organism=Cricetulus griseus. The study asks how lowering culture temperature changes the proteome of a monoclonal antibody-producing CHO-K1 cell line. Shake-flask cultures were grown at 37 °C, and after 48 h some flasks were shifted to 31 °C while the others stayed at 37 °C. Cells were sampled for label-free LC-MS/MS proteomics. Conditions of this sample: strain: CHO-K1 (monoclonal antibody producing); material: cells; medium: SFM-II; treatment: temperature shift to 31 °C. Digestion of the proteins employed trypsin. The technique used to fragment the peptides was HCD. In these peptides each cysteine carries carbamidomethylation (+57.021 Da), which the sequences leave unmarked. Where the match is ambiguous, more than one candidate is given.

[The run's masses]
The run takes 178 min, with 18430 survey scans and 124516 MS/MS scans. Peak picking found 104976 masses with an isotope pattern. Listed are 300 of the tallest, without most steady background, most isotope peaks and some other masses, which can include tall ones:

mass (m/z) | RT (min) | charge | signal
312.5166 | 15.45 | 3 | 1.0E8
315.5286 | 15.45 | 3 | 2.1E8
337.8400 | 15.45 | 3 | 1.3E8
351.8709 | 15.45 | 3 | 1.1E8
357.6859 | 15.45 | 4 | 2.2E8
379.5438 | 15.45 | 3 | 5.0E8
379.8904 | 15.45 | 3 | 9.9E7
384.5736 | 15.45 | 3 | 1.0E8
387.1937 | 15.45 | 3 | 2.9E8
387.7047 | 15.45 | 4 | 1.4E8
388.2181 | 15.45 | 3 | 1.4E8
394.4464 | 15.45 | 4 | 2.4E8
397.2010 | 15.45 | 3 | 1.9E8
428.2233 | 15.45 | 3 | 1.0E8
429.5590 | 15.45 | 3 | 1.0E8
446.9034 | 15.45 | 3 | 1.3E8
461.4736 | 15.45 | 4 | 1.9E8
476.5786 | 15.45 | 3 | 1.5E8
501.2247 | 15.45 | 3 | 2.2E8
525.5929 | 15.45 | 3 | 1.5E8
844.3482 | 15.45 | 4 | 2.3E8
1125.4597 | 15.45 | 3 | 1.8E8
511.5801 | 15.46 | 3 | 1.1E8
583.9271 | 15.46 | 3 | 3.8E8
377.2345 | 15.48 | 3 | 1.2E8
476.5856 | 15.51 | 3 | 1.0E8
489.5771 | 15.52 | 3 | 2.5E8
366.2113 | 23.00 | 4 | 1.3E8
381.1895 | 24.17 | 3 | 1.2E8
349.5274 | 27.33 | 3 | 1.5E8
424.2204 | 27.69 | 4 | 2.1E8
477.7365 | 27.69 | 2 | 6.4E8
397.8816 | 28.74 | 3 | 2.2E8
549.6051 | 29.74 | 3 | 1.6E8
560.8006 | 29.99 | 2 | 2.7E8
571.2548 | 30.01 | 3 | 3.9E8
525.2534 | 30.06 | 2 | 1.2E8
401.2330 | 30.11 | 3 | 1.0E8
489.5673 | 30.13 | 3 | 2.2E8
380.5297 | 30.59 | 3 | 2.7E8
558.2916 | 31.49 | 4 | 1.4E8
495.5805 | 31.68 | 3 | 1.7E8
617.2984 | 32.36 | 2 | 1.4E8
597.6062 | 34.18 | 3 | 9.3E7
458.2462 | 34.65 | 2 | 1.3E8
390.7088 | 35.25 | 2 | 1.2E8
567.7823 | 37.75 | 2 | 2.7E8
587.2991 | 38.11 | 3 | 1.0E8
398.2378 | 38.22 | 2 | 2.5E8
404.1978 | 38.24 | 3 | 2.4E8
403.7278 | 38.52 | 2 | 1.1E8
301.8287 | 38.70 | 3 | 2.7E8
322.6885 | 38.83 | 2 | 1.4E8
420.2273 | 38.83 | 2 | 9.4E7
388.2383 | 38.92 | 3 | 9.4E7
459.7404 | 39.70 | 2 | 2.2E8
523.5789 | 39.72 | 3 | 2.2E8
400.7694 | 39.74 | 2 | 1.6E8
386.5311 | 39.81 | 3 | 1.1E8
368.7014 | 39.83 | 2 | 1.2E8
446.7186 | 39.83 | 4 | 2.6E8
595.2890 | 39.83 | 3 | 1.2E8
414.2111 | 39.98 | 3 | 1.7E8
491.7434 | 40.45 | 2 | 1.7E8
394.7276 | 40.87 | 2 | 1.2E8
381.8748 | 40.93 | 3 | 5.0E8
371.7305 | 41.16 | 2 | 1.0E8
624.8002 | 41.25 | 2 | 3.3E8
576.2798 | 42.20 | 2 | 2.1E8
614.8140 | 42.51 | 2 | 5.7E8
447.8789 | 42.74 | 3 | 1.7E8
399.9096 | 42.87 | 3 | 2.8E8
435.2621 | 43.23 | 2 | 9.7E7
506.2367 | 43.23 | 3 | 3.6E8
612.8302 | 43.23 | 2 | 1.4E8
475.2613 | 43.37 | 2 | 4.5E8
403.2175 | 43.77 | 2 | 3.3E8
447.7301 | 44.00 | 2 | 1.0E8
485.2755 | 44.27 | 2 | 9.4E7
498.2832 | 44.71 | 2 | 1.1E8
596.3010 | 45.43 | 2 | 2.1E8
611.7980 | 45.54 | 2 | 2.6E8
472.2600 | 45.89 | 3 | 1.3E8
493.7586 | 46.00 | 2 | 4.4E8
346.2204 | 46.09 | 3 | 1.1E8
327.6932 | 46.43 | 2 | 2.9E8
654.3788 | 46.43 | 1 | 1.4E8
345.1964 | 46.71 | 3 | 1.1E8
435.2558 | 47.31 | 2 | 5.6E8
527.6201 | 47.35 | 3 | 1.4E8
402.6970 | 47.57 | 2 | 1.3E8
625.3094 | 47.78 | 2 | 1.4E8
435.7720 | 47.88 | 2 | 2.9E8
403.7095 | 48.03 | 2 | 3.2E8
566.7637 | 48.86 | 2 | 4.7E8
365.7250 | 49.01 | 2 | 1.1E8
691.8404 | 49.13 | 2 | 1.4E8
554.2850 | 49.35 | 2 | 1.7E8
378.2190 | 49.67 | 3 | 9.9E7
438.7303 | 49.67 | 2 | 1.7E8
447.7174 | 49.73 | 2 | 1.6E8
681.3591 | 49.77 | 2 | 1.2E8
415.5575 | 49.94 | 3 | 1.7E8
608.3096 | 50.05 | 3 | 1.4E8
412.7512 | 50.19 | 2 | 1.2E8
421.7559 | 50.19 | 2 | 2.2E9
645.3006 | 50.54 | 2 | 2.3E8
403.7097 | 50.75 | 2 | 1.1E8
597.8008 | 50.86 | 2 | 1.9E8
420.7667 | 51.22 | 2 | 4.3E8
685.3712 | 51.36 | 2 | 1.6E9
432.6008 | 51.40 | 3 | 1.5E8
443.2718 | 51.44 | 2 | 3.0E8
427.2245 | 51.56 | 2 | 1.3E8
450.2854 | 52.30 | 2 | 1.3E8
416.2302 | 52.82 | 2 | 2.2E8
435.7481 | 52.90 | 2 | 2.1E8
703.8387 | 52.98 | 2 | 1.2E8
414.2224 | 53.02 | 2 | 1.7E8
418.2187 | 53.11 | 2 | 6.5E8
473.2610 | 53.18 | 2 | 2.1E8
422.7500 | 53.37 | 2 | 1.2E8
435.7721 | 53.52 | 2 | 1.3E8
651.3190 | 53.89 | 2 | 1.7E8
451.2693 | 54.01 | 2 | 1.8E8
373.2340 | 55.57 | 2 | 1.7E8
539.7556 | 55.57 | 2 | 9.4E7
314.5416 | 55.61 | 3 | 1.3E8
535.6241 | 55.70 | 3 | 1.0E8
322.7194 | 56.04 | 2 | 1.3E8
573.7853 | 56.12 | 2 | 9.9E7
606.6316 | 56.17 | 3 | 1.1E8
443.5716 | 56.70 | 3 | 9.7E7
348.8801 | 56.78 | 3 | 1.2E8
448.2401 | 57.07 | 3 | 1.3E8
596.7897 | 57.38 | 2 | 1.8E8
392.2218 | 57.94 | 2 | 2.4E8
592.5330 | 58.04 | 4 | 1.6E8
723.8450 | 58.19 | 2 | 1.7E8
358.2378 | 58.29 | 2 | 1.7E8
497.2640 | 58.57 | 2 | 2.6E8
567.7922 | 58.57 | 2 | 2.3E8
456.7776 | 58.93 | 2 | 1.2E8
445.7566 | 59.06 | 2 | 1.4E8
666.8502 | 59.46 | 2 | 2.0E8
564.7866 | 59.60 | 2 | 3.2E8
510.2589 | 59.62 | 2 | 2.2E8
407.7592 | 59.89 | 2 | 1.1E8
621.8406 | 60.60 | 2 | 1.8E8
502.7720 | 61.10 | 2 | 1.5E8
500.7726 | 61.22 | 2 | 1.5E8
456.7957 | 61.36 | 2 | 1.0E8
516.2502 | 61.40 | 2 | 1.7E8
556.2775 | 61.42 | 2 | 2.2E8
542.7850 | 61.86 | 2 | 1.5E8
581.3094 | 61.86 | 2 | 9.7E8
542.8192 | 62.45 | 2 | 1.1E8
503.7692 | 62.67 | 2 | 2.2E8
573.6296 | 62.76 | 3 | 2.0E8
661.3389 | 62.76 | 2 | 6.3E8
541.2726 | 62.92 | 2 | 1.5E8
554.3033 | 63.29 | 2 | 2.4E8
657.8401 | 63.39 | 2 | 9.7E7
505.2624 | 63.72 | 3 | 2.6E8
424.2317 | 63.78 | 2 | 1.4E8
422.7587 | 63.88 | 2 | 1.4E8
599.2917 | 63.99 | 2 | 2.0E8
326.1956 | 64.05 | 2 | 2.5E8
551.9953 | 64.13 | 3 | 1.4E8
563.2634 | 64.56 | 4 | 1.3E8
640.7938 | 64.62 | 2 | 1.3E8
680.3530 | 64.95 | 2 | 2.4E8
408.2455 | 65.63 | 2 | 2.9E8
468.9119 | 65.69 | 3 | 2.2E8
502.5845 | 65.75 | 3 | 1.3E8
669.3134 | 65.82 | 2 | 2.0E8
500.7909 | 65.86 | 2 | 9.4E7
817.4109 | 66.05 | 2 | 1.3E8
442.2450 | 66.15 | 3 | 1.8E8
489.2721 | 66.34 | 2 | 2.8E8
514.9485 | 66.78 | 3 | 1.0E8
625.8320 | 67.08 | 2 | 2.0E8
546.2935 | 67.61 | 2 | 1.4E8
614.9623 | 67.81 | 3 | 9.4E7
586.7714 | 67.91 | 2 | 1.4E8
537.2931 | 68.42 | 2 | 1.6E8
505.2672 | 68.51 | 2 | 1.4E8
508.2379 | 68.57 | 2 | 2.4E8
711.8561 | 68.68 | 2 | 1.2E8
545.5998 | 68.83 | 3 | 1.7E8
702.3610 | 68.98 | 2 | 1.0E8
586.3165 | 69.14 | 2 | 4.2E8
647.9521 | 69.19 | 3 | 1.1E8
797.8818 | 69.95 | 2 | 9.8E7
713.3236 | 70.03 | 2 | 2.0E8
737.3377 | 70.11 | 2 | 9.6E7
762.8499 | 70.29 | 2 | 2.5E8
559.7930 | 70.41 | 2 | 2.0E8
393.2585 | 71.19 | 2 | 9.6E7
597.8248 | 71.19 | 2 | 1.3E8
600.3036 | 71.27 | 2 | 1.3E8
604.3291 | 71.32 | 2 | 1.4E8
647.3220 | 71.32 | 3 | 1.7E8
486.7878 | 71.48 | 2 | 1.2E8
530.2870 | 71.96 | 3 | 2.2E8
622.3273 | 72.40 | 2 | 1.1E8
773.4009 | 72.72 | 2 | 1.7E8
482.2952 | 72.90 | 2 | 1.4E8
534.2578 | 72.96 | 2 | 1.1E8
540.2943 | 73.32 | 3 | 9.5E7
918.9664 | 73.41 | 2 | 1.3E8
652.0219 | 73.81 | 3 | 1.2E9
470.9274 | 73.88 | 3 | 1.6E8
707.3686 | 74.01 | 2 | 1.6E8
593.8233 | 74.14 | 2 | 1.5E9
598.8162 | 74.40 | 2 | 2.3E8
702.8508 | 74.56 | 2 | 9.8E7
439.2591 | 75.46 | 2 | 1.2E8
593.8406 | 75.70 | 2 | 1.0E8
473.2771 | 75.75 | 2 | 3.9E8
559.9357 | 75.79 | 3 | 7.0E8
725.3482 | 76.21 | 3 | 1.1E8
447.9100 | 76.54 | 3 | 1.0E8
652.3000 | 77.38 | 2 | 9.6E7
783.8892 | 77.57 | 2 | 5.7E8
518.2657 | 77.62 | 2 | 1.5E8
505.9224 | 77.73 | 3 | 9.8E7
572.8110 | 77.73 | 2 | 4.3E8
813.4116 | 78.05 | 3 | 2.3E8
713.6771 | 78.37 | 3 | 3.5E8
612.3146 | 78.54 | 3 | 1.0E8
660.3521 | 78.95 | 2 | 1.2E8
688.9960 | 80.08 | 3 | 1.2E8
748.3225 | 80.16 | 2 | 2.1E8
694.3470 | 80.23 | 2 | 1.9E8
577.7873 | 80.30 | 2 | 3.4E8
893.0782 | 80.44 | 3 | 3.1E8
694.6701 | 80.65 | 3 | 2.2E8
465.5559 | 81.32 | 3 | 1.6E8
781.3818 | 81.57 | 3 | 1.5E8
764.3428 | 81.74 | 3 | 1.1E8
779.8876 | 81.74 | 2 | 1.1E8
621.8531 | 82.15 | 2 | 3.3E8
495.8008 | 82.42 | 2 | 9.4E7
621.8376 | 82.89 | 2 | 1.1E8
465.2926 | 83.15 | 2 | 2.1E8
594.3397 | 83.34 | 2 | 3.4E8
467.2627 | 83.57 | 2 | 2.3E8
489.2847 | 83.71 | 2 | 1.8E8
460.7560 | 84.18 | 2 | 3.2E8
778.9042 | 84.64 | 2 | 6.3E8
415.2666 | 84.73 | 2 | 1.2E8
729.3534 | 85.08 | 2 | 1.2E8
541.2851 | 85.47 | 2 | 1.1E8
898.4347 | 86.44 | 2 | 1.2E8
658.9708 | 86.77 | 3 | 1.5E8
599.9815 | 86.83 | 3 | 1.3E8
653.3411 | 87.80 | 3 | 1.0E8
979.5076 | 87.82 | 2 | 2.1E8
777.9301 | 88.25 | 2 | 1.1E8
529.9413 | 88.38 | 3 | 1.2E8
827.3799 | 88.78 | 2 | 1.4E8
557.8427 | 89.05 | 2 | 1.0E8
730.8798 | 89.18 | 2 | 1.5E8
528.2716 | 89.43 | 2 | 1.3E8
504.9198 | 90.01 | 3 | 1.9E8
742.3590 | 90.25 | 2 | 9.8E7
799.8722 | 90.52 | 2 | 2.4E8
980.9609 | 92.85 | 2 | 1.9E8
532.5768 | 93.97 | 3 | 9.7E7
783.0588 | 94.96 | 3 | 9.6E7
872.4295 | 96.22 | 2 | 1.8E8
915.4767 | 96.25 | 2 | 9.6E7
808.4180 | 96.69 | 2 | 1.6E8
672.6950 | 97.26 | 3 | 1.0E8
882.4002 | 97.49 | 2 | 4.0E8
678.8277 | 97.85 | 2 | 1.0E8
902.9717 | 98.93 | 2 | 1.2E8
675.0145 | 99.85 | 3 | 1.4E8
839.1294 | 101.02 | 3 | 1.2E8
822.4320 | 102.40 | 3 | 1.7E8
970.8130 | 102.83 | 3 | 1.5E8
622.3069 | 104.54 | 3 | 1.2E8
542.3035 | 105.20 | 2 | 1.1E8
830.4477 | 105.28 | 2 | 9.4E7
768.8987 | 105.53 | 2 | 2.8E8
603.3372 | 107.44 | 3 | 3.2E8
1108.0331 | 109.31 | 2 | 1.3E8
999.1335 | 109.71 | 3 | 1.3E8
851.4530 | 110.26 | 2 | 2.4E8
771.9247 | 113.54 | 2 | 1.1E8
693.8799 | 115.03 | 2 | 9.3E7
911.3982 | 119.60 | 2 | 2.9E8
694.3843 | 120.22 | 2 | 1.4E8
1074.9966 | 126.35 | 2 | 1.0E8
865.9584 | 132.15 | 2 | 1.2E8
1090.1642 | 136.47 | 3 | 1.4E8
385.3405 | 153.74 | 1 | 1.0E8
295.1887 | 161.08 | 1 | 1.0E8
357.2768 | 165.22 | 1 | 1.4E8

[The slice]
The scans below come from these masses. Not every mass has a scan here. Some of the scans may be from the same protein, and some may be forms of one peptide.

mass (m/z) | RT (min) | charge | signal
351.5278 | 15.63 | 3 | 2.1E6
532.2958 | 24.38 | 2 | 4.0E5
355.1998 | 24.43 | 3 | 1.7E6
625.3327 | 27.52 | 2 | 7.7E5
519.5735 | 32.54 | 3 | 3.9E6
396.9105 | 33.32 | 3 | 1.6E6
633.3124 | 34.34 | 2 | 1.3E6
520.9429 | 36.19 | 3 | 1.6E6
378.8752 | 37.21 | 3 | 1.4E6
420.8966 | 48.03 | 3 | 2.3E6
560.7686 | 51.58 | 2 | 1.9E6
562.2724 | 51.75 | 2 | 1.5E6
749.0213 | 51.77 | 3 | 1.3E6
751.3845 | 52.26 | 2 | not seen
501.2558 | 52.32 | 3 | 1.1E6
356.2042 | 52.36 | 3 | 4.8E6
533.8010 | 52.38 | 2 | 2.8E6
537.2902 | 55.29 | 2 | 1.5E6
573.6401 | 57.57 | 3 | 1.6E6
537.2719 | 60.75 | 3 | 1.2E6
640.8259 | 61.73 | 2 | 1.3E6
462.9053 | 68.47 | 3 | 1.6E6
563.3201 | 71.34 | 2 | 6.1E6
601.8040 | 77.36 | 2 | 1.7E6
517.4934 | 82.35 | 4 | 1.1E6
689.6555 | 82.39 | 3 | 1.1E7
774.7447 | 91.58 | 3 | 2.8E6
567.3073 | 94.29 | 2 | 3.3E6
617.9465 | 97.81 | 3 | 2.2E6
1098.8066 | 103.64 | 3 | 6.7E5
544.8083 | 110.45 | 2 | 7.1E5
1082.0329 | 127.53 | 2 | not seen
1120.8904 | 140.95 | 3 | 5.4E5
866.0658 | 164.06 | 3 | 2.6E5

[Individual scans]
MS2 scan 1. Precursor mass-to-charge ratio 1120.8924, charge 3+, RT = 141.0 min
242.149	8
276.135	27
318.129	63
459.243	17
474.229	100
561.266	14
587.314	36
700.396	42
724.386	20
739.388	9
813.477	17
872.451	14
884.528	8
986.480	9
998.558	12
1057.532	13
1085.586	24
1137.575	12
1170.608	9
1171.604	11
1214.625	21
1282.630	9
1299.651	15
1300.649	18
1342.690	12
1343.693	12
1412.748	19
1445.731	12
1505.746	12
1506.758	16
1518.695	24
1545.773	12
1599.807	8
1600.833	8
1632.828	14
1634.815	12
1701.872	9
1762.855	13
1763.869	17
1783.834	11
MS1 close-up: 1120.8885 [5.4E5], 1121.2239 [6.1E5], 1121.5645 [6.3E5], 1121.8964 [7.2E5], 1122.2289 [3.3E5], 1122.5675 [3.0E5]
Explained peaks: 242.149 -> int. QL, 276.135 -> b_2+, 318.129 -> y_3+, 474.229 -> y_4+, 561.266 -> b_5+, 587.314 -> y_5+, 700.396 -> y_6+, 813.477 -> y_7+, 872.451 -> b_8+, 884.528 -> y_8+, 986.480 -> b_9+, 998.558 -> y_9+, 1057.532 -> b_10+, 1085.586 -> y_10+, 1170.608 -> b_11+, 1171.604 -> b_11+ isotope, 1214.625 -> y_11+, 1282.630 -> b_12-NH3+, 1299.651 -> b_12+, 1300.649 -> b_12+ isotope, 1342.690 -> y_12+, 1343.693 -> y_24-NH3++, 1412.748 -> b_13+, 1505.746 -> y_13+, 1506.758 -> y_13+ isotope, 1634.815 -> y_14+, 1762.855 -> y_16+, 1763.869 -> y_16+ isotope
Proposed peptide: FQLGDPTLNALEIWGAEYQESNALLLRPSD (0.99)
From: Phosphoribosylformylglycinamidine synthase (Pfas, A0A8C2QDY9)

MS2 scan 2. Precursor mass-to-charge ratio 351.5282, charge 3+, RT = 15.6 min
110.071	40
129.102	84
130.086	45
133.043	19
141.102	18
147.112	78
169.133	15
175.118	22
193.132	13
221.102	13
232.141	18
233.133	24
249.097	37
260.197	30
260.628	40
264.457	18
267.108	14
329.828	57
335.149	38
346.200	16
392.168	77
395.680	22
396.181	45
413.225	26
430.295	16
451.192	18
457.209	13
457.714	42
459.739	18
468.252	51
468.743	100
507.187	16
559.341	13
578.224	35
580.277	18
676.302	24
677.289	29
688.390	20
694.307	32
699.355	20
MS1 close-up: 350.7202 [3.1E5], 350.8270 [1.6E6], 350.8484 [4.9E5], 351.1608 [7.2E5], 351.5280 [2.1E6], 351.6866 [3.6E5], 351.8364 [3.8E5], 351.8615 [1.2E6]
Explained peaks: 110.071 -> imm H, 129.102 -> y_1-H2O+, 130.086 -> y_1-NH3+, 147.112 -> y_1+, 260.197 -> y_2+, 413.225 -> y_7++, 430.295 -> y_4+, 468.252 -> y_8-H2O++, 468.743 -> y_8-NH3++, 559.341 -> y_5+, 676.302 -> b_6-H2O+, 677.289 -> b_6-NH3+, 688.390 -> y_6+, 694.307 -> b_6+
Proposed peptide: VQHEEAVIK (0.99)
From: Structural maintenance of chromosomes protein (Smc4, A0A8C2MZE3)

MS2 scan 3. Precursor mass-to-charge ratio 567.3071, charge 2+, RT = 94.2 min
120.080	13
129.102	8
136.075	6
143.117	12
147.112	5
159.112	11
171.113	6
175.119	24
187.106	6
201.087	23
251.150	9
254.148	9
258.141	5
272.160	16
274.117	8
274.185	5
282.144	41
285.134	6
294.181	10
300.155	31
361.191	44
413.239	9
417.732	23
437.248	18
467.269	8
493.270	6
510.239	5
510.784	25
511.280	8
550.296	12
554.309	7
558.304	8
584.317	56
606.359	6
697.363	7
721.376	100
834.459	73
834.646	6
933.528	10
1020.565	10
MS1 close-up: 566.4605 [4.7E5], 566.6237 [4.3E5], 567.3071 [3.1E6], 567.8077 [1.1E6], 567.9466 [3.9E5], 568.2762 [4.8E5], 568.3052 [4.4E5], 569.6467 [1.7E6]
Explained peaks: 120.080 -> imm F, 136.075 -> imm Y, 159.112 -> int. SV-CO, 175.119 -> y_1+, 187.106 -> int. SV, 201.087 -> b_2+, 251.150 -> int. LH, 272.160 -> a_3+, 274.185 -> y_2+, 282.144 -> b_3-H2O+, 285.134 -> int. HF, 300.155 -> b_3+, 361.191 -> y_5++, 413.239 -> b_4+, 417.732 -> y_6++, 437.248 -> y_3+, 467.269 -> y_7++, 510.784 -> y_8++, 550.296 -> b_5+, 558.304 -> p-H2O++, 584.317 -> y_4+, 697.363 -> b_6+, 721.376 -> y_5+, 834.459 -> y_6+, 933.528 -> y_7+, 1020.565 -> y_8+
Proposed peptide: [+42.0106]-ASVLHFYVR (0.99)
From: Phosphoribosylformylglycinamidine synthase (Pfas, A0A8C2QDY9)

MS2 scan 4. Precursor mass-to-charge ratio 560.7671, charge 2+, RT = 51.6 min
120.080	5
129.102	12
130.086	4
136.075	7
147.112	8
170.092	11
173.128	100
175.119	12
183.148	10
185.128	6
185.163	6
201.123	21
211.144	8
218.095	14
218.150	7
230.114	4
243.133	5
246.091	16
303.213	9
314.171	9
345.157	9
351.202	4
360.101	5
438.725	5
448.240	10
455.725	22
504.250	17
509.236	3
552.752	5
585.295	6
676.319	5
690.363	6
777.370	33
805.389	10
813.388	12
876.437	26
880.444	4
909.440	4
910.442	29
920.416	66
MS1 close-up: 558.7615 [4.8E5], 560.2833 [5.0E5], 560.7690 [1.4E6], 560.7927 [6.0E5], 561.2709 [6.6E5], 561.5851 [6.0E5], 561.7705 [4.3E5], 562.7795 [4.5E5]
Explained peaks: 129.102 -> y_1-H2O+, 130.086 -> y_1-NH3+, 147.112 -> y_1+, 173.128 -> a_2+, 201.123 -> b_2+, 218.150 -> y_2+, 243.133 -> int. EI, 360.101 -> int. DDE, 448.240 -> y_4+, 690.363 -> y_6+, 805.389 -> y_7+, 920.416 -> y_8+
Proposed peptide: SIDDEITEAK (0.99)
From: 5'-AMP-activated protein kinase catalytic subunit alpha-1 (Prkaa1, A0A8C2LE67)

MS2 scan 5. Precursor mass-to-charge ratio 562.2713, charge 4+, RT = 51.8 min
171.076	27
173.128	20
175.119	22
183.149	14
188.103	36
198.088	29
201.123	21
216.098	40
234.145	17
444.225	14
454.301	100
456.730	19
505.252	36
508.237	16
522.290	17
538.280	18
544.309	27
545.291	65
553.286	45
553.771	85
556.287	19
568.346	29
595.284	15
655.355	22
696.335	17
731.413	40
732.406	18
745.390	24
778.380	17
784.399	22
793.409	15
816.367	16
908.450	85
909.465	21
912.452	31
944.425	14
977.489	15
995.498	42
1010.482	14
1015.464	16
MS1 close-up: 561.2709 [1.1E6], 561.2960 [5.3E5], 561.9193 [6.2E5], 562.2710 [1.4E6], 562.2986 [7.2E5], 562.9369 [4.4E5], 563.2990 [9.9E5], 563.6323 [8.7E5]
Explained peaks: 175.119 -> y_1+, 508.237 -> y_9++, 538.280 -> b_5-H2O+, 556.287 -> b_5+, 655.355 -> b_6+, 784.399 -> b_7+, 816.367 -> y_7+, 944.425 -> y_8+, 1015.464 -> y_9+
Proposed peptide: RNPSTVEAFDLAQSNSEHSR with an M+1 precursor (0.90)
From: Phosphoribosylformylglycinamidine synthase (Pfas, A0A8C2QDY9)

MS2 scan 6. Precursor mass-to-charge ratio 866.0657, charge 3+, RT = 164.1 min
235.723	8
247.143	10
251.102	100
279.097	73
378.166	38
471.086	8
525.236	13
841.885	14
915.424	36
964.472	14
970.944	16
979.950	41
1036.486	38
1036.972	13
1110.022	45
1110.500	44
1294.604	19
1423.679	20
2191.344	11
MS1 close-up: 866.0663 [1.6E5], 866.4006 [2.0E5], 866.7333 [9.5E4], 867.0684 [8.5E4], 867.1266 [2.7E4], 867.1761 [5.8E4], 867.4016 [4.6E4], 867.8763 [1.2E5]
Explained peaks: 247.143 -> int. VF, 251.102 -> a_2+, 279.097 -> b_2+, 378.166 -> b_3+, 525.236 -> b_4+, 841.885 -> y_14++, 915.424 -> y_15++, 964.472 -> y_8+, 970.944 -> y_16-H2O++, 979.950 -> y_16++, 1036.486 -> y_17++, 1110.022 -> y_18++, 1423.679 -> y_12+
Proposed peptide: DYVFIEFCVEDSKDVNVNFEK (0.90)
From: Prostaglandin E synthase 3 (I79_013473, G3HRM9)

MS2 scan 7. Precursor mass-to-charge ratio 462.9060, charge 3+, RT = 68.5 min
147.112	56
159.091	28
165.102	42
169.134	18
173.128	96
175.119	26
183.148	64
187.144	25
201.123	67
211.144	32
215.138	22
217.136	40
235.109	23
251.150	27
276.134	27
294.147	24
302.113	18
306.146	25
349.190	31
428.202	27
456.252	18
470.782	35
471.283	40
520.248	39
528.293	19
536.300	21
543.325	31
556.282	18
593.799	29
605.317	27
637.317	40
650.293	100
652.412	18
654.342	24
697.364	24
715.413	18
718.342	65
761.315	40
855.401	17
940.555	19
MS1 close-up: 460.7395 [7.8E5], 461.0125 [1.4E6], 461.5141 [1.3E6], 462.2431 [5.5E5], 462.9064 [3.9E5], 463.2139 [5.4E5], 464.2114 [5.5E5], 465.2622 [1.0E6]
Explained peaks: 147.112 -> y_1+, 173.128 -> a_2+, 201.123 -> b_2+, 276.134 -> y_2-H2O+, 294.147 -> y_2+, 306.146 -> int. SFA, 428.202 -> y_7++, 520.248 -> y_4+, 593.799 -> y_10++, 605.317 -> y_11-CH4SO++, 637.317 -> y_11++, 654.342 -> y_6-CH4SO+, 718.342 -> y_6+, 855.401 -> y_7+
Proposed peptide: LSFALHPTPEM[+15.9949]K (0.99)
From: Phosphoribosylformylglycinamidine synthase (Pfas, A0A8C2QDY9)

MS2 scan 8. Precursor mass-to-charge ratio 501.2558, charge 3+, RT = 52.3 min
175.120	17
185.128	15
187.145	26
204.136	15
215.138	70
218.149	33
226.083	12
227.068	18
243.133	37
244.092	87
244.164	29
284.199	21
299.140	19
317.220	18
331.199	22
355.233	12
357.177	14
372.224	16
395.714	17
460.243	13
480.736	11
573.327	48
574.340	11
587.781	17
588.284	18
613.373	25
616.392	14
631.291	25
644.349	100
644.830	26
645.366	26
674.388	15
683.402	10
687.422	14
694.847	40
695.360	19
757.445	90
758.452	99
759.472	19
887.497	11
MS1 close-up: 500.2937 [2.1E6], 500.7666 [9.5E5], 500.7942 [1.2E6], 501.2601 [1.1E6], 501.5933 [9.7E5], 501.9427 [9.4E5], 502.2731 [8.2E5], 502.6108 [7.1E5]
Explained peaks: 187.145 -> a_2+, 204.136 -> y_2+, 215.138 -> b_2+, 480.736 -> y_8++, 587.781 -> y_10++, 588.284 -> y_10++ isotope, 694.847 -> y_12++
Proposed peptide: ITLVDDRECPVGK (0.90)
From: Phosphoribosylformylglycinamidine synthase (Pfas, A0A8C2QDY9)

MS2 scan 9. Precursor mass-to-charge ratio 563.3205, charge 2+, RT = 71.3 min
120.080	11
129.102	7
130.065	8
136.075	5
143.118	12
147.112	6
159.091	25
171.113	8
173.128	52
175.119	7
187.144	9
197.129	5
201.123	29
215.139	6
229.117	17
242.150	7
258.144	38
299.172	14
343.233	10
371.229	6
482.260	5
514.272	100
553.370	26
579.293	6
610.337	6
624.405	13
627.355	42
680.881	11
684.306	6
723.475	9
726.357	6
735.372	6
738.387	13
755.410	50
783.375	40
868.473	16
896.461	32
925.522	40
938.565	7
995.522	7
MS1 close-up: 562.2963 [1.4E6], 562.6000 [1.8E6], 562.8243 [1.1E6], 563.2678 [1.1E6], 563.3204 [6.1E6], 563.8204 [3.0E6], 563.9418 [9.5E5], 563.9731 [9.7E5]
Explained peaks: 143.118 -> int. LG-CO, 171.113 -> int. LG, 173.128 -> a_2+, 175.119 -> y_1+, 201.123 -> b_2+, 242.150 -> int. LQ, 258.144 -> b_3+, 299.172 -> int. GLQ, 343.233 -> a_4+, 371.229 -> b_4+, 482.260 -> b_5-NH3+, 514.272 -> y_5+, 627.355 -> y_6+, 738.387 -> y_7-NH3+, 755.410 -> y_7+, 925.522 -> y_9+
Proposed peptide: SLGLQLPGGQR (0.99)
From: Phosphoribosylformylglycinamidine synthase (Pfas, A0A8C2QDY9)

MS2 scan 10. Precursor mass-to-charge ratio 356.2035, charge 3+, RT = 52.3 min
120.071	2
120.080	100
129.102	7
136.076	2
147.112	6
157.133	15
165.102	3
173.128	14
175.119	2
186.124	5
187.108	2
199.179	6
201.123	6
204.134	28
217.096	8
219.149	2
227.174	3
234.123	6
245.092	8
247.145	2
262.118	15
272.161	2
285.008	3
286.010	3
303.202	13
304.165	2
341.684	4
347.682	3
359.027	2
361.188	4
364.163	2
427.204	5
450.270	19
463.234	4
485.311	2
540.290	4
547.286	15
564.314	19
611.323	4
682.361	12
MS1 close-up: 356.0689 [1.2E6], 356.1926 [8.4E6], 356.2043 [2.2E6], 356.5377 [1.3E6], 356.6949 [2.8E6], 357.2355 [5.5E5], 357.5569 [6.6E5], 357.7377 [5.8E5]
Explained peaks: 157.133 -> a_2+, 175.119 -> y_1+, 272.161 -> b_3+, 341.684 -> y_6++, 427.204 -> y_3+, 540.290 -> y_4+, 611.323 -> y_5+, 682.361 -> y_6+
Proposed peptide: AISLAALHDR (0.90)
From: Phosphoribosylformylglycinamidine synthase (Pfas, A0A8C2QDY9)

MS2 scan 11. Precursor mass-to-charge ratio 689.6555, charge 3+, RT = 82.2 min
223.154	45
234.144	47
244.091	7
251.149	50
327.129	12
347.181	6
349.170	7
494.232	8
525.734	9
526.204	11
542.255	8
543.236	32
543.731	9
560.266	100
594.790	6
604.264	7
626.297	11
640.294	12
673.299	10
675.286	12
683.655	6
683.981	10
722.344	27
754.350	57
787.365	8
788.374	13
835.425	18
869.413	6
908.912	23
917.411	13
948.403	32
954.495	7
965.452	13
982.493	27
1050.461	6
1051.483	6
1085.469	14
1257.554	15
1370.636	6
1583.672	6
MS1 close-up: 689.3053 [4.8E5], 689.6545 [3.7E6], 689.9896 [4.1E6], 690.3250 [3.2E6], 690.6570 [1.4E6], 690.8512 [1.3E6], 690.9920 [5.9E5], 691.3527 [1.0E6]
Explained peaks: 223.154 -> a_2+, 234.144 -> y_2+, 244.091 -> int. NE, 251.149 -> b_2+, 327.129 -> int. DPN, 347.181 -> b_3-H2O+, 349.170 -> y_3+, 494.232 -> b_4+, 526.204 -> int. HCID, 542.255 -> y_5-H2O+, 543.236 -> y_9++, 560.266 -> y_5+, 640.294 -> b_10++, 675.286 -> y_6+, 683.655 -> p-H2O+++, 683.981 -> p-NH3+++, 722.344 -> b_6+, 754.350 -> b_12++, 787.365 -> y_13++, 788.374 -> y_7+, 835.425 -> b_7+, 908.912 -> y_15++, 917.411 -> b_15++, 948.403 -> y_8+, 954.495 -> a_8+, 965.452 -> y_16++, 982.493 -> b_8+, 1085.469 -> y_9+
Proposed peptide: HLNEIDLFHCIDPNDSK (0.99)
From: Prostaglandin E synthase 3 (I79_013473, G3HRM9)

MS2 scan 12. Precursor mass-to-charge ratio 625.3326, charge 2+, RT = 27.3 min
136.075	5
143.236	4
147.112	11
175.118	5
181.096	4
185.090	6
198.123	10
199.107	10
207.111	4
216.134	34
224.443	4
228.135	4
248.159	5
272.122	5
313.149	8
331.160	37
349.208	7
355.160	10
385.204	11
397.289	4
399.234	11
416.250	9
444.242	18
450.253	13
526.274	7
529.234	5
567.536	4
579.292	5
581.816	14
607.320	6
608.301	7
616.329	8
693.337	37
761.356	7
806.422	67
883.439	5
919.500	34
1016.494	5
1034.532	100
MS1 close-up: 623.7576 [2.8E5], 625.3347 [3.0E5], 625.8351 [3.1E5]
Explained peaks: 147.112 -> y_1+, 198.123 -> b_2-H2O+, 199.107 -> b_2-NH3+, 216.134 -> b_2+, 228.135 -> int. IN, 248.159 -> y_2+, 313.149 -> b_3-H2O+, 331.160 -> b_3+, 349.208 -> y_3+, 416.250 -> a_4+, 444.242 -> b_4+, 450.253 -> y_4+, 579.292 -> y_5+, 581.816 -> y_10++, 616.329 -> p-H2O++, 693.337 -> y_6+, 806.422 -> y_7+, 883.439 -> b_8-H2O+, 919.500 -> y_8+, 1034.532 -> y_9+
Proposed peptide: SKDIINETTTK (0.99)
From: Structural maintenance of chromosomes protein (Smc4, A0A8C2MZE3)

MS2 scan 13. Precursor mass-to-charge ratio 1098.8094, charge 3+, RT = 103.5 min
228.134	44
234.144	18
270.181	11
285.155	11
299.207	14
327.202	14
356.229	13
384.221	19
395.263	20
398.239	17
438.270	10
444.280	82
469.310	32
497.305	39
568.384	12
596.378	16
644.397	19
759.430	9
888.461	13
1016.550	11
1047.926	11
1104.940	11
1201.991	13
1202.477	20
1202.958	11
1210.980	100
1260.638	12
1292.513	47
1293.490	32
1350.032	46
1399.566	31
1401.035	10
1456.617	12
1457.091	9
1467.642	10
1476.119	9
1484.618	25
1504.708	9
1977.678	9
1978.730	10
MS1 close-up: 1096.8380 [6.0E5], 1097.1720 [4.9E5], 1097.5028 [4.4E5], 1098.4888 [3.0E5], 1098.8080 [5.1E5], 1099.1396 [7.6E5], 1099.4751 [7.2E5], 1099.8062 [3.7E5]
Explained peaks: 228.134 -> b_3+, 234.144 -> y_2+, 270.181 -> y_5-H2O++, 299.207 -> a_4+, 327.202 -> b_4+, 356.229 -> a_5+, 384.221 -> b_5+, 444.280 -> y_4+, 469.310 -> a_6+, 497.305 -> b_6+, 568.384 -> a_7+, 596.378 -> b_7+, 644.397 -> y_6+, 759.430 -> y_7+, 888.461 -> y_8+, 1016.550 -> y_9+, 1104.940 -> y_19++, 1201.991 -> y_21-H2O++, 1202.477 -> y_21-NH3++, 1210.980 -> y_21++, 1260.638 -> y_11+, 1292.513 -> y_22++, 1350.032 -> y_23++, 1399.566 -> y_24++, 1476.119 -> y_26-NH3++, 1484.618 -> y_26++, 1504.708 -> y_13+
Proposed peptide: GGLVGLVDYPDDDEDDDEDEDKEDSLPLSK (0.99)
From: SMEK homolog 1 (Ppp4r3a, A0A9J7G324)

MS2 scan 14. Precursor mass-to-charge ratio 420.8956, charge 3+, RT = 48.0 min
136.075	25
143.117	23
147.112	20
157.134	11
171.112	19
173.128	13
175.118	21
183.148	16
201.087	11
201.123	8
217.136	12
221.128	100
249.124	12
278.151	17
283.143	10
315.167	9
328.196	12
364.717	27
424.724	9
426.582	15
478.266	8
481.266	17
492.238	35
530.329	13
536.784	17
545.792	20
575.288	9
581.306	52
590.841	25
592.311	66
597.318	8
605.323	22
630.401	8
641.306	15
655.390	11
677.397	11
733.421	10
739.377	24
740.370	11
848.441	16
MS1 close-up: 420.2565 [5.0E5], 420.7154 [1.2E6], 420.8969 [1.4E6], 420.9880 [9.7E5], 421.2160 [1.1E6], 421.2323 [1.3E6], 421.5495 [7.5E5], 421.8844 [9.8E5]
Explained peaks: 143.117 -> a_2+, 171.112 -> b_2+, 175.118 -> y_1+, 424.724 -> y_7++, 481.266 -> y_8++, 492.238 -> y_4+, 536.784 -> y_9-H2O++, 545.792 -> y_9++, 581.306 -> y_10++, 605.323 -> y_5+, 733.421 -> y_6+, 848.441 -> y_7+
Proposed peptide: VAELDKITSER (0.99)
From: Structural maintenance of chromosomes protein (Smc4, A0A8C2MZE3)

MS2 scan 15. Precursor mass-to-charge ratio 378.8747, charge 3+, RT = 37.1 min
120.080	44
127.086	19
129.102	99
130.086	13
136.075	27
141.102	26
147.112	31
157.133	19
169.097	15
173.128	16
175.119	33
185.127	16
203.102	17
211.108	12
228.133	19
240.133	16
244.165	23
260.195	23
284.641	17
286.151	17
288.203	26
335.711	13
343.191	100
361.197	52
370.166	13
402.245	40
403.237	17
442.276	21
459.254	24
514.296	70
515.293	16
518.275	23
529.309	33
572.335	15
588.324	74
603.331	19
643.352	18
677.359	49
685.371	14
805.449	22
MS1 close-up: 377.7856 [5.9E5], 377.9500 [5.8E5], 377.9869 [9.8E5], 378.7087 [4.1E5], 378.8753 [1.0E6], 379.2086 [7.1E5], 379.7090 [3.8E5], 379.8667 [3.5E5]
Explained peaks: 136.075 -> imm Y, 173.128 -> a_2+, 175.119 -> y_1+, 288.203 -> y_2+, 514.296 -> y_4+, 518.275 -> y_8++, 677.359 -> y_5+, 805.449 -> y_6+
Proposed peptide: VTEKYPELR (0.99)
From: Dual specificity protein phosphatase 12 (Dusp12, A0A8C2QH88)

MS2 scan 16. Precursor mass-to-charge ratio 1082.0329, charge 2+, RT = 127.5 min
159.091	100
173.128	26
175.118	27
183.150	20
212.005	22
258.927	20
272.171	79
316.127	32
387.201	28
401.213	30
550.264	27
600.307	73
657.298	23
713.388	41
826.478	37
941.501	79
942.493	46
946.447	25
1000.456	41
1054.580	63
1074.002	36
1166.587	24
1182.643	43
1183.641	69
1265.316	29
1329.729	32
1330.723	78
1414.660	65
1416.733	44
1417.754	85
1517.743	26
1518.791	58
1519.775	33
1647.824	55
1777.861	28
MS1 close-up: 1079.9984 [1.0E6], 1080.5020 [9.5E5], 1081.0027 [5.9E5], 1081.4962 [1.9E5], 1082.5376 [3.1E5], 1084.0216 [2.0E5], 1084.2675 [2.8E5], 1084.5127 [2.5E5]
Explained peaks: no assignments
Proposed peptide: unassigned

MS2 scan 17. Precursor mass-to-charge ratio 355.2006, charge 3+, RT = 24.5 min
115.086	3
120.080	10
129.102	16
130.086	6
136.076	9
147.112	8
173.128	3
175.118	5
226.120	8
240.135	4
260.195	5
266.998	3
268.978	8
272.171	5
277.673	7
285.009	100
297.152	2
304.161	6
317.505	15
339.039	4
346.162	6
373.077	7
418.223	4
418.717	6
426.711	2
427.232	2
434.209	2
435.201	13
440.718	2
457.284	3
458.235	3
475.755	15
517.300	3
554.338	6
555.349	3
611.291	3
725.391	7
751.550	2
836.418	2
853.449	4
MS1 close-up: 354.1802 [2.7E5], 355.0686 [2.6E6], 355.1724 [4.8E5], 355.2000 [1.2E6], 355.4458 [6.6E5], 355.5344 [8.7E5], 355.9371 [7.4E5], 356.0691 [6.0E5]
Explained peaks: 129.102 -> y_1-H2O+, 130.086 -> y_1-NH3+, 147.112 -> y_1+, 260.195 -> y_2+, 317.505 -> y_8+++, 418.223 -> y_7-H2O++, 418.717 -> y_7-NH3++, 427.232 -> y_7++, 475.755 -> y_8++, 517.300 -> y_4+, 725.391 -> y_6+, 836.418 -> y_7-NH3+, 853.449 -> y_7+
Proposed peptide: LPQAHQELK (0.99)
From: Structural maintenance of chromosomes protein (Smc4, A0A8C2MZE3)

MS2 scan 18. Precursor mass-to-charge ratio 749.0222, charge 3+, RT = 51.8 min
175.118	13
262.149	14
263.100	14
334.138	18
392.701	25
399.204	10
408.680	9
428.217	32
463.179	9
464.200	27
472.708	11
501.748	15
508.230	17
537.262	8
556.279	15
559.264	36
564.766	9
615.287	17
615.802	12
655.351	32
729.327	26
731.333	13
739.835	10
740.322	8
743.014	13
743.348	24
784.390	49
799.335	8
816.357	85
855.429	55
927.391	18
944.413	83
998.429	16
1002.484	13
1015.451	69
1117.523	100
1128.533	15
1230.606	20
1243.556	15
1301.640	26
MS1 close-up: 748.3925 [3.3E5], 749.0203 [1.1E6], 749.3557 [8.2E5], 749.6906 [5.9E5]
Explained peaks: 175.118 -> y_1+, 262.149 -> y_2+, 263.100 -> int. FD, 334.138 -> int. AFD, 392.701 -> b_7++, 399.204 -> y_3+, 408.680 -> y_7++, 428.217 -> b_8++, 463.179 -> int. EAFD, 464.200 -> y_8-NH3++, 472.708 -> y_8++, 501.748 -> b_9++, 508.230 -> y_9++, 556.279 -> b_5+, 559.264 -> b_10++, 564.766 -> y_10++, 615.287 -> y_5+, 615.802 -> b_11++, 655.351 -> b_6+, 729.327 -> y_6+, 731.333 -> y_13++, 743.014 -> p-H2O+++, 743.348 -> p-NH3+++, 784.390 -> b_7+, 799.335 -> y_7-NH3+, 816.357 -> y_7+, 855.429 -> b_8+, 927.391 -> y_8-NH3+, 944.413 -> y_8+, 998.429 -> y_9-NH3+, 1002.484 -> b_9+, 1015.451 -> y_9+, 1117.523 -> b_10+, 1128.533 -> y_10+, 1230.606 -> b_11+, 1243.556 -> y_11+, 1301.640 -> b_12+
Proposed peptide: RNPSTVEAFDLAQSNSEHSR (0.99)
From: Phosphoribosylformylglycinamidine synthase (Pfas, A0A8C2QDY9)

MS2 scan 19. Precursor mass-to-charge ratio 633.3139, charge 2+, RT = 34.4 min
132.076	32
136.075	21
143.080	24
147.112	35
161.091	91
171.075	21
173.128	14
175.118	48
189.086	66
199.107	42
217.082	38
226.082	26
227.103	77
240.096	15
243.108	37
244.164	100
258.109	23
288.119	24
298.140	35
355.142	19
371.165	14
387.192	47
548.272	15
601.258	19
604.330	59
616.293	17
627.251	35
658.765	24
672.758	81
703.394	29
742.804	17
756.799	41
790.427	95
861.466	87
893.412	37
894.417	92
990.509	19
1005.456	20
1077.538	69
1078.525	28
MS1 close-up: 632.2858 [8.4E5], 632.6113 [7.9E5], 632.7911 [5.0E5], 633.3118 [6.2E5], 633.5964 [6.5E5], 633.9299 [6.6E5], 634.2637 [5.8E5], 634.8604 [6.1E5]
Explained peaks: 147.112 -> y_1+, 161.091 -> a_2+, 171.075 -> b_2-H2O+, 189.086 -> b_2+, 217.082 -> int. SE, 244.164 -> y_2+, 258.109 -> b_3-H2O+, 288.119 -> int. SEA, 604.330 -> y_6+, 703.394 -> y_7+, 790.427 -> y_8+, 861.466 -> y_9+, 990.509 -> y_10+, 1077.538 -> y_11+
Proposed peptide: TSSEASVSSSVPK (0.99)
From: CDKN2A-interacting protein isoform X3 (Cdkn2aip, A0A9J7EYW8)

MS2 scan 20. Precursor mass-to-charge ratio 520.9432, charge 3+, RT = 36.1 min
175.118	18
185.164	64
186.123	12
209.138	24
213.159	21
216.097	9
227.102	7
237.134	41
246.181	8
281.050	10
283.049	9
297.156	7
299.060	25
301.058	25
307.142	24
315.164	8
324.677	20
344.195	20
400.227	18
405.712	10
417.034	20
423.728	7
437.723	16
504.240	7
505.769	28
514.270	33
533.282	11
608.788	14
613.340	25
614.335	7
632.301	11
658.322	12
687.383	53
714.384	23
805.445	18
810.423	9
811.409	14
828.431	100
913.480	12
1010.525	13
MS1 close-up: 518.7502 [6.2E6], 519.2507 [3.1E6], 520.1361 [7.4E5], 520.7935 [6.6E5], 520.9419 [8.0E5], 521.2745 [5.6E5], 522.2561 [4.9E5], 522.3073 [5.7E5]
Explained peaks: 209.138 -> a_2+, 237.134 -> b_2+, 246.181 -> y_2+, 297.156 -> int. GKE-H2O, 315.164 -> int. GKE, 324.677 -> b_6++, 344.195 -> y_7++, 437.723 -> b_8++, 505.769 -> y_10++, 533.282 -> b_5-H2O+, 608.788 -> b_12++, 658.322 -> b_13++, 687.383 -> y_7+, 913.480 -> y_9+, 1010.525 -> y_10+
Proposed peptide: HVGKEPPEPGMGVVK (0.90)
From: Phosphoribosylformylglycinamidine synthase (Pfas, A0A8C2QDY9)

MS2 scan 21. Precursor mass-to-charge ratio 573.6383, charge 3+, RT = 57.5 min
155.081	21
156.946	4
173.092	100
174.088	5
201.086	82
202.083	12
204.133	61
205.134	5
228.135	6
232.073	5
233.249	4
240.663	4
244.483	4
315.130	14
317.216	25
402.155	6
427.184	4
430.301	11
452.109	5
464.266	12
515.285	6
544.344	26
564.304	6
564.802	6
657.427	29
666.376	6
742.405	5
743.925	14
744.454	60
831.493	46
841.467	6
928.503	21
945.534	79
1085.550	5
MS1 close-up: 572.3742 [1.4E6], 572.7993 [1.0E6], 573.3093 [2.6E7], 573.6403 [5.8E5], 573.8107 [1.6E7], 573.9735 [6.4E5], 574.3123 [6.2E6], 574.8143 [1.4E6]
Explained peaks: no assignments
Proposed peptide: none found

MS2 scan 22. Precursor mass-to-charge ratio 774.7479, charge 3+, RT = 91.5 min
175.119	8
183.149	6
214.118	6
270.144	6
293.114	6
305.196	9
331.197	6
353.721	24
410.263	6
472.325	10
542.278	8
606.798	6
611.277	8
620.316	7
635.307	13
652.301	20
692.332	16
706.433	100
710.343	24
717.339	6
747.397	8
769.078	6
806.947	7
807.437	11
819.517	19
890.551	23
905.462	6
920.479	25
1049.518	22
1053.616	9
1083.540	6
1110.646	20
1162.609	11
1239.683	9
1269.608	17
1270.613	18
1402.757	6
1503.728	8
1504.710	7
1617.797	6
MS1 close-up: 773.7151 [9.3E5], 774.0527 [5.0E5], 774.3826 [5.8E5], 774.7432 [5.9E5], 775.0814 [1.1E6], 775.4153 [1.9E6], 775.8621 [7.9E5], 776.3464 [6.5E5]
Explained peaks: 175.119 -> y_1+, 353.721 -> y_6++, 706.433 -> y_6+, 769.078 -> p-NH3+++, 890.551 -> y_8+
Proposed peptide: SKSAEDLLERSDTLAVPVHVR (0.50) or SKSAEDLLERSDTALVPVHVR (0.05) or something else (0.45)
The order of two neighbouring residues is in doubt.
From: Shroom family member 3 (Shroom3, A0A8C2LYX9), if the peptide is right

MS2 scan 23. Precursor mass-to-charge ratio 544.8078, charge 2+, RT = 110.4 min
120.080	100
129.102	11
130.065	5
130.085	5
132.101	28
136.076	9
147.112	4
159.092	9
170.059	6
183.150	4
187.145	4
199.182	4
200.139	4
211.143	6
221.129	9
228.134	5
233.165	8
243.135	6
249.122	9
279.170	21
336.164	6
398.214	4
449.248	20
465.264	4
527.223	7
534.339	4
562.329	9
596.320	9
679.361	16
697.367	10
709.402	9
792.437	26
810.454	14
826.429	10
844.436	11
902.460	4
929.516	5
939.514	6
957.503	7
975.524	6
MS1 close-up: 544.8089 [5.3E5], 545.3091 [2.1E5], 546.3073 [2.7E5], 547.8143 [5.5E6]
Explained peaks: 120.080 -> imm F, 132.101 -> y_1+, 183.150 -> a_2+, 211.143 -> b_2+, 221.129 -> int. FT-CO, 249.122 -> int. FT, 279.170 -> y_2+, 336.164 -> int. PTH, 398.214 -> int. HLF, 449.248 -> b_4+, 534.339 -> a_5+, 562.329 -> b_5+, 596.320 -> int. PTHLF, 697.367 -> int. PTHLFT, 709.402 -> b_6+, 792.437 -> b_7-H2O+, 810.454 -> b_7+, 929.516 -> a_8+, 939.514 -> b_8-H2O+, 957.503 -> b_8+, 975.524 -> y_8+
Proposed peptide: IPTHLFTFI (0.99)
From: RNA-binding protein RO60 (Ro60, A0A3L7HK29)

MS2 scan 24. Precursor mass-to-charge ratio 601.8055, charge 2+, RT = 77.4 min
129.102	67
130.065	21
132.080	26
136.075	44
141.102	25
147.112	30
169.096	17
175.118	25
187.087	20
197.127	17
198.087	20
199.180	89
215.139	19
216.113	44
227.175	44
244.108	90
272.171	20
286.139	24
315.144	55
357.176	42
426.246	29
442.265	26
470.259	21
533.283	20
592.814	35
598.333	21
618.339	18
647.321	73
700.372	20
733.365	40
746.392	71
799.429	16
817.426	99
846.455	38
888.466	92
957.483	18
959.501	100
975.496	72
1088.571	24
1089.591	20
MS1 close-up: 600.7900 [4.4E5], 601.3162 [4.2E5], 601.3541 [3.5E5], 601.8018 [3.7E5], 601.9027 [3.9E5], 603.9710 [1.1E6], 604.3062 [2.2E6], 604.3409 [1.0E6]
Explained peaks: 175.118 -> y_1+, 216.113 -> a_2+, 244.108 -> b_2+, 272.171 -> y_2+, 315.144 -> b_3+, 533.283 -> y_4+, 647.321 -> y_5+, 746.392 -> y_6+, 817.426 -> y_7+, 888.466 -> y_8+, 959.501 -> y_9+
Proposed peptide: GWAAAVNFNPR (0.99)
From: Phosphoribosylformylglycinamidine synthase (Pfas, A0A8C2QDY9)

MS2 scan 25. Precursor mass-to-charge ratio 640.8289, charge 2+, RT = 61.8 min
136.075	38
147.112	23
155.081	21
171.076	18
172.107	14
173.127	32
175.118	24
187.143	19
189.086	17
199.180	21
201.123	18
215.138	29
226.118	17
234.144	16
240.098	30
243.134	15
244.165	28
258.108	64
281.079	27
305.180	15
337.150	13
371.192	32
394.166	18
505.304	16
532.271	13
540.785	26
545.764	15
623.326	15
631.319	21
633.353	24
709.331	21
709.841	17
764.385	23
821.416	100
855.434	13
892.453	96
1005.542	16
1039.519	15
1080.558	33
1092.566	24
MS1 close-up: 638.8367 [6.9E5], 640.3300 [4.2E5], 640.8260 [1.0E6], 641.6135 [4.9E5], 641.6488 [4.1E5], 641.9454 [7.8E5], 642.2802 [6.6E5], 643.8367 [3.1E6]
Explained peaks: 147.112 -> y_1+, 171.076 -> b_2-H2O+, 173.127 -> int. SL-CO, 189.086 -> b_2+, 201.123 -> int. SL, 234.144 -> y_2+, 258.108 -> b_3-H2O+, 305.180 -> y_3+, 371.192 -> b_4-H2O+, 633.353 -> y_6+, 821.416 -> y_8+, 892.453 -> y_9+, 1005.542 -> y_10+, 1092.566 -> y_11+
Proposed peptide: STSLAGMSQLASK (0.99)
From: CDKN2A-interacting protein isoform X3 (Cdkn2aip, A0A9J7EYW8)

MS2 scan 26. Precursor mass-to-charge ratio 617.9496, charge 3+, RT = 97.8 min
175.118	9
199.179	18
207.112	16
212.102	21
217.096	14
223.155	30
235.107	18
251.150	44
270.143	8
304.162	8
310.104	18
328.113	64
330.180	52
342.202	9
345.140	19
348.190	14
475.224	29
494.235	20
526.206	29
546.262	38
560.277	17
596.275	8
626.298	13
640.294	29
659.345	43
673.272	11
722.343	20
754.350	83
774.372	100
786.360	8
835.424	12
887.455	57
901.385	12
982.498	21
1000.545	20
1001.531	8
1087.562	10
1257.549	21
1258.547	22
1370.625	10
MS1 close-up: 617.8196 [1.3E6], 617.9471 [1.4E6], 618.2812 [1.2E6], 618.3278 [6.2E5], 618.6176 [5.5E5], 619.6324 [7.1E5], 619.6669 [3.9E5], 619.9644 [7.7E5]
Against scan 11, this peptide measures about 215.12 Da lighter. Shared peaks include scan 11's b_2+, b_4+, b_6+, b_7+, b_8+, b_10++ and b_12++. Moved by the same mass: that scan's y_5+ to 345.140 (y_3+ here).
Explained peaks: 223.155 -> a_2+, 251.150 -> b_2+, 304.162 -> b_5++, 328.113 -> y_3-NH3+, 342.202 -> int. IDL, 345.140 -> y_3+, 494.235 -> b_4+, 526.206 -> int. HCID, 560.277 -> b_9++, 640.294 -> b_10++, 722.343 -> b_6+, 754.350 -> b_12++, 835.424 -> b_7+, 982.498 -> b_8+
Proposed peptide: HLNEIDLFHCIDPND (0.99)
From: Prostaglandin E synthase 3 (I79_013473, G3HRM9)

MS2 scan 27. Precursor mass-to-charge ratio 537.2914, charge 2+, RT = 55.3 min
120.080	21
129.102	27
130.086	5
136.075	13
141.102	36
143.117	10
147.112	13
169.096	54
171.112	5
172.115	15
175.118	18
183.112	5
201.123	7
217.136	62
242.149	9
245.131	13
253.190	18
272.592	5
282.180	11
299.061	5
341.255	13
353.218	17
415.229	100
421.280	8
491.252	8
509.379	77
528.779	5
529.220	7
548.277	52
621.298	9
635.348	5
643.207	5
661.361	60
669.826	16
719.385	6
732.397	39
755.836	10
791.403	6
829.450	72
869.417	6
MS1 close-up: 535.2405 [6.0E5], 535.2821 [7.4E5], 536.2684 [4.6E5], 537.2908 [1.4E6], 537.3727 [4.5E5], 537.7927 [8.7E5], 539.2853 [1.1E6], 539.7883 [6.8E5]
Explained peaks: 141.102 -> int. PA-CO, 143.117 -> int. LG-CO, 169.096 -> int. PA, 171.112 -> int. LG, 175.118 -> y_1+, 217.136 -> a_2+, 242.149 -> int. ALG, 245.131 -> b_2+, 282.180 -> int. LPA, 415.229 -> y_8++, 491.252 -> y_4+, 528.779 -> p-NH3++, 548.277 -> y_5+, 661.361 -> y_6+, 732.397 -> y_7+, 829.450 -> y_8+
Proposed peptide: MLPALGSQTR (0.99)
From: Dual specificity protein phosphatase 12 (Dusp12, A0A8C2QH88)

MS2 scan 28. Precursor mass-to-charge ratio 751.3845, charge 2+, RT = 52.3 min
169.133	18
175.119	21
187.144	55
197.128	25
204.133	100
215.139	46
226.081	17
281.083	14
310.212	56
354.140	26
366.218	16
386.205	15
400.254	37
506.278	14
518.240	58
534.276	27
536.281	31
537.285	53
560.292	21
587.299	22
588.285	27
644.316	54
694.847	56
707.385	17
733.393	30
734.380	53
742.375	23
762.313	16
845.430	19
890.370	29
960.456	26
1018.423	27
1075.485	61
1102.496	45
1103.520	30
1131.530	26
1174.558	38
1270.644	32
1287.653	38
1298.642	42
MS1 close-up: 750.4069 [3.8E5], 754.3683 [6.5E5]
Same neutral mass as scan 8, at another charge and at about the same time. Recurring here: that scan's b_2+, y_2+ and y_12++.
Explained peaks: 187.144 -> a_2+, 197.128 -> b_2-H2O+, 204.133 -> y_2+, 215.139 -> b_2+, 310.212 -> b_3-H2O+, 400.254 -> y_4+, 560.292 -> y_5+, 644.316 -> y_11++, 694.847 -> y_12++, 742.375 -> p-H2O++, 845.430 -> y_7+, 960.456 -> y_8+, 1075.485 -> y_9+, 1174.558 -> y_10+, 1270.644 -> a_11+, 1287.653 -> y_11+, 1298.642 -> b_11+
Proposed peptide: ITLVDDRECPVGK (0.99)
From: Phosphoribosylformylglycinamidine synthase (Pfas, A0A8C2QDY9)

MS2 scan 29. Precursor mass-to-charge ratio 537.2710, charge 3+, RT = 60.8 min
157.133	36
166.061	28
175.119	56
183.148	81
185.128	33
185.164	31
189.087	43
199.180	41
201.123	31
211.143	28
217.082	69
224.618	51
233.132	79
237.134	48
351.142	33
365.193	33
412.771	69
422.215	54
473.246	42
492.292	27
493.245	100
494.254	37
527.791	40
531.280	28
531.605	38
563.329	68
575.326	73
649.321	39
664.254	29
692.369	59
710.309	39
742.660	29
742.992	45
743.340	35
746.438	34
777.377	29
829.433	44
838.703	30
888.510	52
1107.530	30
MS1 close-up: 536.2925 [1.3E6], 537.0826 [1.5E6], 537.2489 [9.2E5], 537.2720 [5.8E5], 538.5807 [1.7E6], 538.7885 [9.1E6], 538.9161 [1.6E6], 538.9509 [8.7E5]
Explained peaks: 175.119 -> y_1+, 575.326 -> y_5+, 664.254 -> b_5+
Proposed peptide: CPVCFVGTITGNKR with an M+1 precursor (0.60) or something else (0.40)
From: Phosphoribosylformylglycinamidine synthase (Pfas, A0A8C2QDY9), if the peptide is right

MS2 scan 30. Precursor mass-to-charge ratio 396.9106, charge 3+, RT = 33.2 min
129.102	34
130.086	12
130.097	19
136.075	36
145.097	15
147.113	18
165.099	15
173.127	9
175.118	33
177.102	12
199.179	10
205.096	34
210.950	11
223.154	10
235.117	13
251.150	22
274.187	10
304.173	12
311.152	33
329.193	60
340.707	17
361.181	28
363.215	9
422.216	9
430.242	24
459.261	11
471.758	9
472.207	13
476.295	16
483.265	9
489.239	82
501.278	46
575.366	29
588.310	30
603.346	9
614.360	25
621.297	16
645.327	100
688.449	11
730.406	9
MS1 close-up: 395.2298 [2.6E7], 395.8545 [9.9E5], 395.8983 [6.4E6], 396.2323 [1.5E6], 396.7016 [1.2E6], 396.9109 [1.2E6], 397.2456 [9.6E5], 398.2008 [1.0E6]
Explained peaks: 165.099 -> y_3++, 175.118 -> y_1+, 329.193 -> y_3+, 363.215 -> b_3+, 430.242 -> y_4+, 476.295 -> b_4+, 483.265 -> y_5-H2O+, 501.278 -> y_5+, 575.366 -> b_5+, 614.360 -> y_6+, 688.449 -> b_6+
Proposed peptide: KPHIVIATPGR (0.99)
From: Probable ATP-dependent RNA helicase DDX47 (Ddx47, A0A8C2MCS3)
Probable co-eluting peptide: FGVQADR, 2+, precursor 396.70. Ions: 205.096 -> b_2+, 361.181 -> y_3+, 489.239 -> y_4+, 588.310 -> y_5+, 645.327 -> y_6+

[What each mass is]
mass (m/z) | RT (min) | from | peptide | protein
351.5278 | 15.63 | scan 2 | VQHEEAVIK | Smc4
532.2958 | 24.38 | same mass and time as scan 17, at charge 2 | LPQAHQELK | Smc4
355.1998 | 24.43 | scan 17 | LPQAHQELK | Smc4
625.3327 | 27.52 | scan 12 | SKDIINETTTK | Smc4
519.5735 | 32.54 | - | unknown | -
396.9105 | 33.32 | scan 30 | KPHIVIATPGR | Ddx47
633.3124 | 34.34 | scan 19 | TSSEASVSSSVPK | Cdkn2aip
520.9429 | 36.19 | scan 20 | HVGKEPPEPGMGVVK | Pfas
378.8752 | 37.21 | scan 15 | VTEKYPELR | Dusp12
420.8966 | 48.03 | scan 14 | VAELDKITSER | Smc4
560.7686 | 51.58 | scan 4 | SIDDEITEAK | Prkaa1
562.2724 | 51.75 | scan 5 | RNPSTVEAFDLAQSNSEHSR with an M+1 precursor | Pfas
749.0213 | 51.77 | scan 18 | RNPSTVEAFDLAQSNSEHSR | Pfas
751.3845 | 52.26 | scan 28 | ITLVDDRECPVGK | Pfas
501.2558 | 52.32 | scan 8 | ITLVDDRECPVGK | Pfas
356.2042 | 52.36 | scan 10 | AISLAALHDR | Pfas
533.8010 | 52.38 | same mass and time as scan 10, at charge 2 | AISLAALHDR | Pfas
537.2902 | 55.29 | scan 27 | MLPALGSQTR | Dusp12
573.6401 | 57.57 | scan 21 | unknown | -
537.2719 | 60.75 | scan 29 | CPVCFVGTITGNKR with an M+1 precursor (uncertain) | Pfas, if the peptide is right
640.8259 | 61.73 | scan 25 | STSLAGMSQLASK | Cdkn2aip
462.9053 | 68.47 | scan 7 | LSFALHPTPEM[+15.9949]K | Pfas
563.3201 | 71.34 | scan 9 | SLGLQLPGGQR | Pfas
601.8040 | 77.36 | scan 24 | GWAAAVNFNPR | Pfas
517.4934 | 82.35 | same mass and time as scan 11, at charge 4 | HLNEIDLFHCIDPNDSK | Prostaglandin E synthase 3 (G3HRM9)
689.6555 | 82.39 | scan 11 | HLNEIDLFHCIDPNDSK | Prostaglandin E synthase 3 (G3HRM9)
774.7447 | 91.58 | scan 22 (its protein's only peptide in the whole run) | SKSAEDLLERSDTLAVPVHVR (uncertain) | Shroom3, if the peptide is right (rests on one peptide)
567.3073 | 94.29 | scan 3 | [+42.0106]-ASVLHFYVR | Pfas
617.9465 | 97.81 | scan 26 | HLNEIDLFHCIDPND | Prostaglandin E synthase 3 (G3HRM9)
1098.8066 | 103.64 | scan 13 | GGLVGLVDYPDDDEDDDEDEDKEDSLPLSK | Ppp4r3a
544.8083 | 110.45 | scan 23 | IPTHLFTFI | Ro60
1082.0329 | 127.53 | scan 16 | unknown | -
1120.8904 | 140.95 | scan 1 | FQLGDPTLNALEIWGAEYQESNALLLRPSD | Pfas
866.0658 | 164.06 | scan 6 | DYVFIEFCVEDSKDVNVNFEK | Prostaglandin E synthase 3 (G3HRM9)

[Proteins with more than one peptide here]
- Scans 1, 3, 5, 7, 8, 9, 10, 18, 20, 24 and 28: 9 peptides of Phosphoribosylformylglycinamidine synthase (Pfas, A0A8C2QDY9). These scans cover residues 2-10, 127-148, 212-231, 407-417, 437-451, 542-571, 598-610 and 1128-1138 of its 1338 residues. Scan 29 may belong here too.
- Scans 2, 12, 14 and 17: 4 peptides of Structural maintenance of chromosomes protein (Smc4, A0A8C2MZE3). These scans cover residues 433-443, 546-554, 796-804 and 1105-1115 of its 1286 residues.
- Scans 6, 11 and 26: 3 peptides of Prostaglandin E synthase 3 (I79_013473, G3HRM9). These scans cover residues 12-32 and 48-64 of its 214 residues.
- Scans 15 and 27: 2 peptides of Dual specificity protein phosphatase 12 (Dusp12, A0A8C2QH88). These scans cover residues 186-194 and 328-337 of its 339 residues.
- Scans 19 and 25: 2 peptides of CDKN2A-interacting protein isoform X3 (Cdkn2aip, A0A9J7EYW8). These scans cover residues 311-323 and 375-387 of its 569 residues.